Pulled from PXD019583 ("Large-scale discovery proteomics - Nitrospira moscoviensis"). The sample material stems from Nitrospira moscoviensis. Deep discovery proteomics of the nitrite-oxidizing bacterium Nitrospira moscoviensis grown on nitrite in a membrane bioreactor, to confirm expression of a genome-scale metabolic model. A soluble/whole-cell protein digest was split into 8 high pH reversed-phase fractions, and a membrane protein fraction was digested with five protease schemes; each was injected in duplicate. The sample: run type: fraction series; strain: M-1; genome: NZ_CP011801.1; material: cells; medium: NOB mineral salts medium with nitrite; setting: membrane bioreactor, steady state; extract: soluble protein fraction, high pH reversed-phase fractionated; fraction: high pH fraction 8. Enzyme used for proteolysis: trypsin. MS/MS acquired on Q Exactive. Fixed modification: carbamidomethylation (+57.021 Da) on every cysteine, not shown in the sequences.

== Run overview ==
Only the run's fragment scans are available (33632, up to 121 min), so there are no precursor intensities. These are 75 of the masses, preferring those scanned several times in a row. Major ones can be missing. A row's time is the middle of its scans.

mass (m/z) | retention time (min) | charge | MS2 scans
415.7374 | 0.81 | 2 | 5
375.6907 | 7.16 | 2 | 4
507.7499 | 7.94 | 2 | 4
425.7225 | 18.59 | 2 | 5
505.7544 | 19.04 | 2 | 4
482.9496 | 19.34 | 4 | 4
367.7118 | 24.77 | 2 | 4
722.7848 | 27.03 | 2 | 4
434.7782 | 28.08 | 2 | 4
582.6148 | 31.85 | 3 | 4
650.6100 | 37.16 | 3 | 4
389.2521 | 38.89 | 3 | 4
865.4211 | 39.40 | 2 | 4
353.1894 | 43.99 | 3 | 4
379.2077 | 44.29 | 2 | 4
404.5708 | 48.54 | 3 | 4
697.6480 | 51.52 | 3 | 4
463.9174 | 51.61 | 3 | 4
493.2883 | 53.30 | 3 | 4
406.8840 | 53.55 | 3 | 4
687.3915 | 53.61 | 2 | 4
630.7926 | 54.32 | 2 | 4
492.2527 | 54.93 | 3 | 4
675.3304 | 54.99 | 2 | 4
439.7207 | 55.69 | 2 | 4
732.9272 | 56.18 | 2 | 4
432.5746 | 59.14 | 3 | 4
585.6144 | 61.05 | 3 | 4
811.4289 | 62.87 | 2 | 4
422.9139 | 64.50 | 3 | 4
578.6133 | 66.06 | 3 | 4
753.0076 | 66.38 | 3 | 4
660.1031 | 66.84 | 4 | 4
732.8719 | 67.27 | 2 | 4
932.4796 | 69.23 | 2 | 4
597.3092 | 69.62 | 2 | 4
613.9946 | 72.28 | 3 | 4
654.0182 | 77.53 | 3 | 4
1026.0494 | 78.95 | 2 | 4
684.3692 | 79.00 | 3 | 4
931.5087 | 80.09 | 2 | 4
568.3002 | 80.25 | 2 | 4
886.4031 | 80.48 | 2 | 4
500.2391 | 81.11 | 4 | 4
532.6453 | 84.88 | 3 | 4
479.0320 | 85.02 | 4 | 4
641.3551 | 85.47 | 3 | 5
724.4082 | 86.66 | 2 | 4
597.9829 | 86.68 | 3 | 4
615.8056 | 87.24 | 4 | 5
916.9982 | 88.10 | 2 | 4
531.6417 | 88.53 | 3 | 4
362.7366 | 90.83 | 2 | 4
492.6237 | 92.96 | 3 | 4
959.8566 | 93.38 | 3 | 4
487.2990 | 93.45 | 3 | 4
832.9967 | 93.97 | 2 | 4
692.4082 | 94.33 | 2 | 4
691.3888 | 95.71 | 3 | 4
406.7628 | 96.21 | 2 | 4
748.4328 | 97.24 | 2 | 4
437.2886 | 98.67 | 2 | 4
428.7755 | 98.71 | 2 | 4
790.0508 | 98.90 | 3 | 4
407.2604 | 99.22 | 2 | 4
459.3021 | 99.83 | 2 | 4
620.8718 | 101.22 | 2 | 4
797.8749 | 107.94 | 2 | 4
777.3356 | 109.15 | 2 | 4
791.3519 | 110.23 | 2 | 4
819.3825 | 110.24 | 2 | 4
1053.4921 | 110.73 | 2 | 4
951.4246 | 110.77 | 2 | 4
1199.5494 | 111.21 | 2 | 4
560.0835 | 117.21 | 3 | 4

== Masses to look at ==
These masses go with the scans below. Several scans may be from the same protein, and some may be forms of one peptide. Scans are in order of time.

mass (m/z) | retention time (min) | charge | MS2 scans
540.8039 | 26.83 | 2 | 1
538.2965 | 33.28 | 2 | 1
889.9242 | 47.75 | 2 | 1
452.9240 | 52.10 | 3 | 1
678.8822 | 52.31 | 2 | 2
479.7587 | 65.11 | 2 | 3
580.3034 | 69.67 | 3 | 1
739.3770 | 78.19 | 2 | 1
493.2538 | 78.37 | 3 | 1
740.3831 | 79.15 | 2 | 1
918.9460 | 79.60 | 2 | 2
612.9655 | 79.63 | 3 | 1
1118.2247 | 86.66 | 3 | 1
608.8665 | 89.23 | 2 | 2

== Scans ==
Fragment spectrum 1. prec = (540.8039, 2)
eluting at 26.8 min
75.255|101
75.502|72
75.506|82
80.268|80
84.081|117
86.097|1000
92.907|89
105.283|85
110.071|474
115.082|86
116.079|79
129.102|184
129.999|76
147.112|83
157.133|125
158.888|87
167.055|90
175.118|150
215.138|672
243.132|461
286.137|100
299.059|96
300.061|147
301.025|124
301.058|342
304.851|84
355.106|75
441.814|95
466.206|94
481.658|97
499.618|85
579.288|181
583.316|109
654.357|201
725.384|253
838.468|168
Labelled peaks: 84.081: immonium K-17, 86.097: immonium L/I, 110.071: immonium H, 129.102: y1-18, 147.112: y1, 215.138: a2, 243.132: b2, 583.316: y5, 654.357: y6, 725.384: y7, 838.468: y8
Likeliest peptide: IELAAGEHIK
Reliability: confident, 99%
From: TIGR00266 family protein (NITMOv2_4561, A0A0K2GJ25)

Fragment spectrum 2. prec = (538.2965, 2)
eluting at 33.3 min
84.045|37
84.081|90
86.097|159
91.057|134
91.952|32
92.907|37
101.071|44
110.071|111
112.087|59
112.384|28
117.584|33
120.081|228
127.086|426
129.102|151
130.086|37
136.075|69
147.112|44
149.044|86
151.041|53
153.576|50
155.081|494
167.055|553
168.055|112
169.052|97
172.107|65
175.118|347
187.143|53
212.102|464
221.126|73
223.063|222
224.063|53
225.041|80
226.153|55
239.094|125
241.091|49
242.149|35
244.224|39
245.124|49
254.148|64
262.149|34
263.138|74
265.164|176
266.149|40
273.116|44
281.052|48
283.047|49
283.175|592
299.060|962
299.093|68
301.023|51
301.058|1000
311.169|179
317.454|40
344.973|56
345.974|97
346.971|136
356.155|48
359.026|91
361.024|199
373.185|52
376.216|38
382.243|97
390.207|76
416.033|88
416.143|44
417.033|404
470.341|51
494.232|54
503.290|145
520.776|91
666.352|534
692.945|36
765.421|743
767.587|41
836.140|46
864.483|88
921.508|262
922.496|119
Labelled peaks: 84.045: immonium Q-17, 86.097: immonium L/I, 101.071: immonium Q, 112.087: immonium R-17, 127.086: a2, 136.075: immonium Y, 155.081: b2, 175.118: y1, 212.102: b3, 245.124: y2-17, 254.148: internal-PGV, 262.149: y2, 283.175: a4, 311.169: b4, 373.185: y3-17, 390.207: y3, 503.290: y4, 666.352: y5, 765.421: y6, 864.483: y7, 921.508: y8
Likeliest peptide: GPGVVYIQSR
Reliability: confident, 99%
From: TIGR00266 family protein (NITMOv2_4561, A0A0K2GJ25)

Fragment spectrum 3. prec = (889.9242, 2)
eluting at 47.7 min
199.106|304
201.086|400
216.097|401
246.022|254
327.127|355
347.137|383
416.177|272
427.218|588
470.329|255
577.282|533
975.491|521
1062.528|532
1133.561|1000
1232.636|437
Labelled peaks: 199.106: internal-PT, 201.086: b2, 216.097: internal-SGA, 327.127: b4-18, 347.137: internal-SGAM, 416.177: b5, 427.218: internal-PTID, 577.282: y5, 975.491: y9, 1062.528: y10, 1133.561: y11, 1232.636: y12
Likeliest peptide: AESGAMVASSPTIDVESK
Reliability: fairly confident, 90%
From: TIGR00266 family protein (NITMOv2_4561, A0A0K2GJ25)

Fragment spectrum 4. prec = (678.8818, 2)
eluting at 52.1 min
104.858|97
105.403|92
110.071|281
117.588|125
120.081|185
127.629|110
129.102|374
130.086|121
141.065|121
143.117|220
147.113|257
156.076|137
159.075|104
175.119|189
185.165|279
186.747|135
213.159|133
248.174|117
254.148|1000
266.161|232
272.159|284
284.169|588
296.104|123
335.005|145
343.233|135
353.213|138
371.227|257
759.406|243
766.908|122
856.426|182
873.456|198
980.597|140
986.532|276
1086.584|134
Labelled peaks: 110.071: immonium H, 120.081: immonium F, 129.102: y1-18, 130.086: y1-17, 141.065: b2-18, 147.113: y1, 159.075: b2, 185.165: internal-LV-28, 213.159: internal-LV, 254.148: b3-18, 266.161: y2-18, 272.159: b3, 284.169: y2, 343.233: a4, 353.213: b4-18, 371.227: b4, 759.406: y7, 856.426: y8-17, 873.456: y8, 986.532: y9
Likeliest peptide: GTLVLNSFGAIHK
Reliability: confident, 99%
From: TIGR00266 family protein (NITMOv2_4561, A0A0K2GJ25)

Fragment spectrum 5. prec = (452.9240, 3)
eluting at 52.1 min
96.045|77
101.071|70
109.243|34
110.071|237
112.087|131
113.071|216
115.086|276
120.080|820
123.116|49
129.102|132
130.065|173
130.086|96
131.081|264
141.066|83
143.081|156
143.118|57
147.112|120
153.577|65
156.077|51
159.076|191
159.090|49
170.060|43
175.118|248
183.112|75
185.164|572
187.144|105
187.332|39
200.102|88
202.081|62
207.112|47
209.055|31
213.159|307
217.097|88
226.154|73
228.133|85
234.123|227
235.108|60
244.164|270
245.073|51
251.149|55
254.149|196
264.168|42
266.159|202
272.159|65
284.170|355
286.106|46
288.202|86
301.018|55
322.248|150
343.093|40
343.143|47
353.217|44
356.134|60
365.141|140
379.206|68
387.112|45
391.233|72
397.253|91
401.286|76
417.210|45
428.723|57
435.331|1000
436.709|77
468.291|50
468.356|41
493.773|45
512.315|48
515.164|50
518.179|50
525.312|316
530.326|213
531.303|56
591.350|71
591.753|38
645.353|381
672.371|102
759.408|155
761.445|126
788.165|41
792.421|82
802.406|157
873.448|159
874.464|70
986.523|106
The same neutral mass as scan 4, at another charge and at about the same time. The peaks in common include that scan's b2, b3, y1, y2, y7, y8 and y9.
Labelled peaks: 110.071: immonium H, 120.080: immonium F, 129.102: y1-18, 130.086: y1-17, 131.081: a2, 141.066: b2-18, 147.112: y1, 159.076: b2, 244.164: a3, 254.149: b3-18, 266.159: y2-18, 272.159: b3, 284.170: y2, 353.217: b4-18, 379.206: internal-GAIH, 397.253: y3, 428.723: y8-17^2, 468.291: y4, 493.773: y9^2, 525.312: y5, 672.371: y6, 759.408: y7, 873.448: y8, 986.523: y9
Likeliest peptide: GTLVLNSFGAIHK
Reliability: confident, 99%
From: TIGR00266 family protein (NITMOv2_4561, A0A0K2GJ25)

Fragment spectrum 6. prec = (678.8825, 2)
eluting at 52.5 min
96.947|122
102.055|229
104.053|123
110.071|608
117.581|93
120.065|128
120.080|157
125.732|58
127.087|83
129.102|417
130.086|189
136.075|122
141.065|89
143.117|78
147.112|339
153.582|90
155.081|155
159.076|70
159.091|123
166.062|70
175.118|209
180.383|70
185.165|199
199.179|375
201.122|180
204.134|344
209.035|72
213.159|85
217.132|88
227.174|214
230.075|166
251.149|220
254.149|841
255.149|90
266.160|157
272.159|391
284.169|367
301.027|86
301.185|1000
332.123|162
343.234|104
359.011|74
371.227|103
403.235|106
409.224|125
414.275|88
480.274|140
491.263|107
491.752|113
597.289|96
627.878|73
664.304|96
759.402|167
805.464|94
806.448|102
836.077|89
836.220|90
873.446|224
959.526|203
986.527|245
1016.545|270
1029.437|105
The same neutral mass as scan 5, at another charge and at about the same time. The peaks in common include scan 5's b2, b3, y1, y2, y7, y8 and y9.
Labelled peaks: 110.071: immonium H, 120.080: immonium F, 129.102: y1-18, 130.086: y1-17, 141.065: b2-18, 147.112: y1, 159.076: b2, 254.149: b3-18, 266.160: y2-18, 272.159: b3, 284.169: y2, 343.234: a4, 371.227: b4, 759.402: y7, 873.446: y8, 986.527: y9
Likeliest peptide: GTLVLNSFGAIHK
Reliability: confident, 99%
From: TIGR00266 family protein (NITMOv2_4561, A0A0K2GJ25)

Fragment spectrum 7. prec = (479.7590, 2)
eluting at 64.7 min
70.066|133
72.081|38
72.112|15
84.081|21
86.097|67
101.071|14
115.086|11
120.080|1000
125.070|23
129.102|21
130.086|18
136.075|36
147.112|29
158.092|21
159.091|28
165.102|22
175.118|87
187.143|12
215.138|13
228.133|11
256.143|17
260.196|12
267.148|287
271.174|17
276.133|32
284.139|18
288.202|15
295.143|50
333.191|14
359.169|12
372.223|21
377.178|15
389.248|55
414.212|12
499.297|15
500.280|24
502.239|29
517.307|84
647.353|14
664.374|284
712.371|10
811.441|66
Labelled peaks: 86.097: immonium L/I, 101.071: immonium Q, 120.080: immonium F, 158.092: y1-17, 175.118: y1, 187.143: internal-TL-28, 215.138: internal-TL, 267.148: a2, 271.174: y2-17, 276.133: internal-FQ, 288.202: y2, 295.143: b2, 359.169: internal-FQT-18, 372.223: y3-17, 377.178: internal-FQT, 389.248: y3, 414.212: a3, 499.297: y4-18, 500.280: y4-17, 517.307: y4, 647.353: y5-17, 664.374: y5, 811.441: y6
Likeliest peptide: FFFQTLR
Reliability: confident, 99%
From: TIGR00266 family protein (NITMOv2_4561, A0A0K2GJ25)

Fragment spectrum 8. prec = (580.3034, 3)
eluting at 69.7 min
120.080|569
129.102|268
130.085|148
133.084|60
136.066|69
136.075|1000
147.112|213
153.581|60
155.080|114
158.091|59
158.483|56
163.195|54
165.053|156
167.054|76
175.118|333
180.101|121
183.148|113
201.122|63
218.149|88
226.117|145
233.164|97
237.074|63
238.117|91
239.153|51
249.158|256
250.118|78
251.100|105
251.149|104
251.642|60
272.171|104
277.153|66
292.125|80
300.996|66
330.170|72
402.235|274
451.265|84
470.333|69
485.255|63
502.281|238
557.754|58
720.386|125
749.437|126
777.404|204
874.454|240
Labelled peaks: 120.080: immonium F, 136.075: immonium Y, 155.080: internal-PG, 158.091: y1-17, 175.118: y1, 226.117: internal-PGA, 249.158: internal-LY-28, 251.642: y4^2, 277.153: internal-LY, 485.255: y4-17, 502.281: y4, 720.386: y6, 777.404: y7, 874.454: y8
Likeliest peptide: MKSEILYPGAFPMVR
Reliability: fairly confident, 90%
From: TIGR00266 family protein (NITMOv2_4561, A0A0K2GJ25)

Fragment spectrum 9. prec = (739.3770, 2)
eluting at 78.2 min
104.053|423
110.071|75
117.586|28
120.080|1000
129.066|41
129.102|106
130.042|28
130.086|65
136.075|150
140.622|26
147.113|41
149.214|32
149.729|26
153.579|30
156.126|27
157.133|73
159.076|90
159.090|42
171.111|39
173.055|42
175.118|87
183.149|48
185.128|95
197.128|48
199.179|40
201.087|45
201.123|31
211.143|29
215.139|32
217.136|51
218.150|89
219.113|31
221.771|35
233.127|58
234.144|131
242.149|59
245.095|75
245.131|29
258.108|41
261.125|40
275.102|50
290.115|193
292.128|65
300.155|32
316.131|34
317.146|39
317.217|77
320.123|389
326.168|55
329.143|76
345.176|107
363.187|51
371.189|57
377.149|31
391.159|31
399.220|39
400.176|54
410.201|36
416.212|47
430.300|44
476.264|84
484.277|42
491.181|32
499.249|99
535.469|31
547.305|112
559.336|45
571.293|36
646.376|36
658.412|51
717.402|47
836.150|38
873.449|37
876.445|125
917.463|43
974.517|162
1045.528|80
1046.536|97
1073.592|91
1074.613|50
Labelled peaks: 120.080: immonium F, 129.102: y1-18, 130.086: y1-17, 147.113: y1, 173.055: b2, 234.144: y2, 242.149: internal-LAG, 258.108: internal-GAE, 292.128: a3, 300.155: internal-EAV, 320.123: b3, 329.143: internal-AGAE, 345.176: y3-18, 363.187: y3, 371.189: internal-AEAV, 476.264: y4, 547.305: y5, 646.376: y6, 717.402: y7, 974.517: y10
Likeliest peptide: DGFLAGAEAVAIESK
Reliability: confident, 99%
From: TIGR00266 family protein (NITMOv2_4561, A0A0K2GJ25)
Probably mixed in: TGMLSSAAVVELVAK (2+, m/z 738.41): 159.076: b2, 218.150: y2, 290.115: b3, 317.217: y3, 430.300: y4, 658.412: y6

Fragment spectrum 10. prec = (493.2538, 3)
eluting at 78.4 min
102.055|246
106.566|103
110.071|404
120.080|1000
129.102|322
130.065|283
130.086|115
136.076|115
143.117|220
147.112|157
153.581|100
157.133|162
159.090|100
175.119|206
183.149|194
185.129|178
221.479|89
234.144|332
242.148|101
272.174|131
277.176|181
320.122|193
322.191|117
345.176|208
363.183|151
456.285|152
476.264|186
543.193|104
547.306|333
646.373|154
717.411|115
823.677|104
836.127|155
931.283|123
Same neutral mass as scan 9, at another charge and at about the same time. Shared peaks include scan 9's b3, y1, y2, y3, y4, y5, y6 and y7.
Labelled peaks: 102.055: immonium E, 120.080: immonium F, 129.102: y1-18, 130.086: y1-17, 147.112: y1, 157.133: internal-LA-28, 185.129: internal-LA, 234.144: y2, 242.148: internal-LAG, 320.122: b3, 345.176: y3-18, 363.183: y3, 476.264: y4, 547.306: y5, 646.373: y6, 717.411: y7
Likeliest peptide: DGFLAGAEAVAIESK
Reliability: confident, 99%
From: TIGR00266 family protein (NITMOv2_4561, A0A0K2GJ25)

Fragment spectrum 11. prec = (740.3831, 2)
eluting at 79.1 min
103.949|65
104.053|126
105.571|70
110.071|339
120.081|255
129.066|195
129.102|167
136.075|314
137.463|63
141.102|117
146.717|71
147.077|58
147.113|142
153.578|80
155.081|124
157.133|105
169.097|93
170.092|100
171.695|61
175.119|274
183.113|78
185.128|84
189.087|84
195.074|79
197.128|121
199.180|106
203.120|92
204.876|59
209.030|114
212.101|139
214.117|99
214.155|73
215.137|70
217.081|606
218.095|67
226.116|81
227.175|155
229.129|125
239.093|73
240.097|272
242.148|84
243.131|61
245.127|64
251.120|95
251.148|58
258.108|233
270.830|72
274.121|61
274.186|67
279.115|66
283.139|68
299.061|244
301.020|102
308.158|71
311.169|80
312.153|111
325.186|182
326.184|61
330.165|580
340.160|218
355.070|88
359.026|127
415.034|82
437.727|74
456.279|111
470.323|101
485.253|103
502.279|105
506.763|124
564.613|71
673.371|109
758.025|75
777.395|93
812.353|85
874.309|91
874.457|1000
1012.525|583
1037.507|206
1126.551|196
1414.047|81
Relative to scan 8, this peptide measures about 259.14 Da lighter. The peaks in common include that scan's y1, y4, y7 and y8.
Labelled peaks: 104.053: immonium M, 120.081: immonium F, 136.075: immonium Y, 175.119: y1, 189.087: a2, 217.081: b2, 226.116: internal-PGA, 274.186: y2, 312.153: b3-18, 330.165: b3, 437.727: y8^2, 485.253: y4-17, 502.279: y4, 777.395: y7, 874.457: y8, 1037.507: y9
Likeliest peptide: SEILYPGAFPMVR
Reliability: confident, 99%
From: TIGR00266 family protein (NITMOv2_4561, A0A0K2GJ25)

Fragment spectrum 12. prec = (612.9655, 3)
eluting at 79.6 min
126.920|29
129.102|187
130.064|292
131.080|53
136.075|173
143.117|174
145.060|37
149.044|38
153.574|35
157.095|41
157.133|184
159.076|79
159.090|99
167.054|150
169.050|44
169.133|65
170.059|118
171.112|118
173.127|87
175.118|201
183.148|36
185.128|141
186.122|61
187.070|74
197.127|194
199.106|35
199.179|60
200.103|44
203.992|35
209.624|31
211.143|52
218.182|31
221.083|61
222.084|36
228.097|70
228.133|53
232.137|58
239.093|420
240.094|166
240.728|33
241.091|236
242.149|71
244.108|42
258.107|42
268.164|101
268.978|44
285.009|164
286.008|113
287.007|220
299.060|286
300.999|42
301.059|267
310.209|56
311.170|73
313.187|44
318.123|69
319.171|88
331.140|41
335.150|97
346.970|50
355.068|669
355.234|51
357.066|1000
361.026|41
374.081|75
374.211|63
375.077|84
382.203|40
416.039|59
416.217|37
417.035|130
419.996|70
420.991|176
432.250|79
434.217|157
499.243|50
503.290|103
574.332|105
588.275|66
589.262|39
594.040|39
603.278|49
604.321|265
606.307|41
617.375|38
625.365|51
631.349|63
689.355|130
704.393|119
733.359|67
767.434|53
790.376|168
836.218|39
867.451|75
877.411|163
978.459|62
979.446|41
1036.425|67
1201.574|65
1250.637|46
Labelled peaks: 131.080: a2, 159.076: b2, 159.090: immonium W, 175.118: y1, 228.097: b3-18, 318.123: y2-17, 335.150: y2, 434.217: y3, 588.275: b6, 604.321: y5, 733.359: y6, 790.376: y7, 877.411: y8, 978.459: y9
Likeliest peptide: ASSGWVASITSGEGLVCR
Reliability: confident, 99%
From: TIGR00266 family protein (NITMOv2_4561, A0A0K2GJ25)

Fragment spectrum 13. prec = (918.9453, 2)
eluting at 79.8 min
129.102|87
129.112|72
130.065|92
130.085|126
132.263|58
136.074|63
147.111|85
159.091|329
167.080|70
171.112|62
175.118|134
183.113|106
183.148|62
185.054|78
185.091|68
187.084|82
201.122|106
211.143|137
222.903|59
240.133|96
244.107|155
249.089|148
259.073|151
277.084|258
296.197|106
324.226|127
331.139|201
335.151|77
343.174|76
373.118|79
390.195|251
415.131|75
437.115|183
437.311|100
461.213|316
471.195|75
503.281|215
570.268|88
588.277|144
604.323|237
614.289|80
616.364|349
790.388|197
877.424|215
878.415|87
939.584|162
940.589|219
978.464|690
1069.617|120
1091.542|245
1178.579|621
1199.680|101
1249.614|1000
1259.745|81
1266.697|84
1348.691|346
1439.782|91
The same neutral mass as scan 12, at another charge and at about the same time. The peaks in common include scan 12's b6, y1, y2, y5, y7, y8 and y9.
Labelled peaks: 129.112: immonium R, 159.091: immonium W, 171.112: internal-VA, 175.118: y1, 183.113: internal-SI-18, 201.122: internal-SI, 244.107: internal-GW, 331.139: internal-SGW, 335.151: y2, 343.174: internal-GWV, 471.195: b5-18, 570.268: b6-18, 588.277: b6, 604.323: y5, 790.388: y7, 877.424: y8, 978.464: y9, 1091.542: y10, 1178.579: y11, 1249.614: y12, 1348.691: y13
Likeliest peptide: ASSGWVASITSGEGLVCR
Reliability: confident, 99%
From: TIGR00266 family protein (NITMOv2_4561, A0A0K2GJ25)

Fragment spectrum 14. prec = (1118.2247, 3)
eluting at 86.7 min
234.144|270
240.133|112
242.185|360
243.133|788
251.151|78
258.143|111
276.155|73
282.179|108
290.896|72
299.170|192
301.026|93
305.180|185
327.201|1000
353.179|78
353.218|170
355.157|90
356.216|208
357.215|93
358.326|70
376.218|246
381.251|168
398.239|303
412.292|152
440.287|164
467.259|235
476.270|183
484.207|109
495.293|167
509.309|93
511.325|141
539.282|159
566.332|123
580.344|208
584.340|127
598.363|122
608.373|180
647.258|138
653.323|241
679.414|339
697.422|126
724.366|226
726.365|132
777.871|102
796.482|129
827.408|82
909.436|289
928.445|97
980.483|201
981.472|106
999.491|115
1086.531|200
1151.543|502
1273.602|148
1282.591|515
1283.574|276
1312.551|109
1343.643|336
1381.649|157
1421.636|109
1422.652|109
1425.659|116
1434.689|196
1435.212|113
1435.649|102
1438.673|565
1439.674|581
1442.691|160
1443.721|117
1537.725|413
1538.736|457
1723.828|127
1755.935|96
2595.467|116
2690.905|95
Labelled peaks: 234.144: b4-17^2, 243.133: b2, 258.143: y2-18, 276.155: y2, 282.179: b5-18^2, 355.157: internal-PEQ, 356.216: b3, 476.270: y4, 726.365: y6, 827.408: y7, 928.445: y8, 981.472: y9-18, 999.491: y9, 1086.531: y10, 1343.643: y12, 1425.659: y25-18^2, 1434.689: y25^2, 1442.691: y13, 1538.736: b27^2
Likeliest peptide: IELKPEQEYIVDN[Deamidated]SHLVAWSATTSYSIEK via the M+1 peak
Reliability: tentative, 60%
Not ruled out: IELKPEQEYIVDNSHLVAWSATTSYSIEK via the M+2 peak, doubtful, 15%; IELKPEQ[Deamidated]EYIVDNSHLVAWSATTSYSIEK via the M+1 peak, doubtful, 15%
A deamidated peptide is hard to tell from a heavier isotope of the unmodified one.
From: TIGR00266 family protein (NITMOv2_4561, A0A0K2GJ25)

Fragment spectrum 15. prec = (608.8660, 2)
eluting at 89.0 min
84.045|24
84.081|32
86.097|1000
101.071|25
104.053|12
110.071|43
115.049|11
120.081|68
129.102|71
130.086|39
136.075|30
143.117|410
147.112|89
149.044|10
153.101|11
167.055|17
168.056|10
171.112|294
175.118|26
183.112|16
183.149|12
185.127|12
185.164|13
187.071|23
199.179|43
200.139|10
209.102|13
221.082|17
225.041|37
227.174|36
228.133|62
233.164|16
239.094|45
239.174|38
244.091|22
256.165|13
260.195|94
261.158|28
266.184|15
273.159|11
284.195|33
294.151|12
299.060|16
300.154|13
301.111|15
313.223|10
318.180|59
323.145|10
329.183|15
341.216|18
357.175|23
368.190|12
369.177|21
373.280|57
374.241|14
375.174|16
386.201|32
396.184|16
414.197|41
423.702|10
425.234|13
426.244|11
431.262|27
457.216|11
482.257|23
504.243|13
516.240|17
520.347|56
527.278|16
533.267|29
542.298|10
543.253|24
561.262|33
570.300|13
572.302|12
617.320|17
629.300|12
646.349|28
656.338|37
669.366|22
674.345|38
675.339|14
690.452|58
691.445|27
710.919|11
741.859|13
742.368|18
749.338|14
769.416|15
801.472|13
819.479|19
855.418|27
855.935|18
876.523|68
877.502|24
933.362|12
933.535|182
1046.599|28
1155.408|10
Labelled peaks: 84.045: immonium E-18, 84.081: immonium K-17, 86.097: immonium L/I, 115.049: internal-GG, 120.081: immonium F, 129.102: y1-18, 130.086: y1-17, 143.117: a2, 147.112: y1, 153.101: b2-18, 171.112: b2, 187.071: internal-GE, 199.179: internal-LL-28, 227.174: internal-LL, 228.133: internal-LGG, 233.164: internal-LF-28, 244.091: internal-GGE, 260.195: y2, 261.158: internal-LF, 266.184: b3-18, 284.195: b3, 300.154: internal-EGL, 301.111: internal-GGEG, 313.223: a4, 318.180: internal-GLF, 341.216: b4, 357.175: internal-LGGE, 373.280: y3, 374.241: internal-LFI, 431.262: internal-GLFI, 520.347: y4, 527.278: b6, 690.452: y6, 876.523: y8, 933.535: y9
Likeliest peptide: GLLGGEGLFILK
Reliability: confident, 99%
From: TIGR00266 family protein (NITMOv2_4561, A0A0K2GJ25)

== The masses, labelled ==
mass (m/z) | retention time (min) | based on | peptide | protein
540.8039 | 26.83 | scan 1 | IELAAGEHIK | TIGR00266 family protein (A0A0K2GJ25)
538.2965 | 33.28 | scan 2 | GPGVVYIQSR | TIGR00266 family protein (A0A0K2GJ25)
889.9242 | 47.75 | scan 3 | AESGAMVASSPTIDVESK | TIGR00266 family protein (A0A0K2GJ25)
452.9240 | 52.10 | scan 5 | GTLVLNSFGAIHK | TIGR00266 family protein (A0A0K2GJ25)
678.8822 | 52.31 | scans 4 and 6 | GTLVLNSFGAIHK | TIGR00266 family protein (A0A0K2GJ25)
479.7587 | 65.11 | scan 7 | FFFQTLR | TIGR00266 family protein (A0A0K2GJ25)
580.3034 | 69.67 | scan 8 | MKSEILYPGAFPMVR | TIGR00266 family protein (A0A0K2GJ25)
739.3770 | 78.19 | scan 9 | DGFLAGAEAVAIESK | TIGR00266 family protein (A0A0K2GJ25)
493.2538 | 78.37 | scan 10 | DGFLAGAEAVAIESK | TIGR00266 family protein (A0A0K2GJ25)
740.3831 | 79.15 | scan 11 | SEILYPGAFPMVR | TIGR00266 family protein (A0A0K2GJ25)
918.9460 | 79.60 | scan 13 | ASSGWVASITSGEGLVCR | TIGR00266 family protein (A0A0K2GJ25)
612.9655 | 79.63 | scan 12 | ASSGWVASITSGEGLVCR | TIGR00266 family protein (A0A0K2GJ25)
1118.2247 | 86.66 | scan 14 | IELKPEQEYIVDN[Deamidated]SHLVAWSATTSYSIEK via the M+1 peak (uncertain) | TIGR00266 family protein (A0A0K2GJ25)
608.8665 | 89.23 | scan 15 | GLLGGEGLFILK | TIGR00266 family protein (A0A0K2GJ25)

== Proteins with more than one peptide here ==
- Scans 1, 2, 3, 4, 5, 6, 7, 8, 9, 10, 11, 12, 13, 14 and 15: 11 peptides of TIGR00266 family protein (NITMOv2_4561, A0A0K2GJ25). These scans cover residues 1-43, 62-68, 102-116, 123-134, 139-198 and 201-210 of its 227 residues.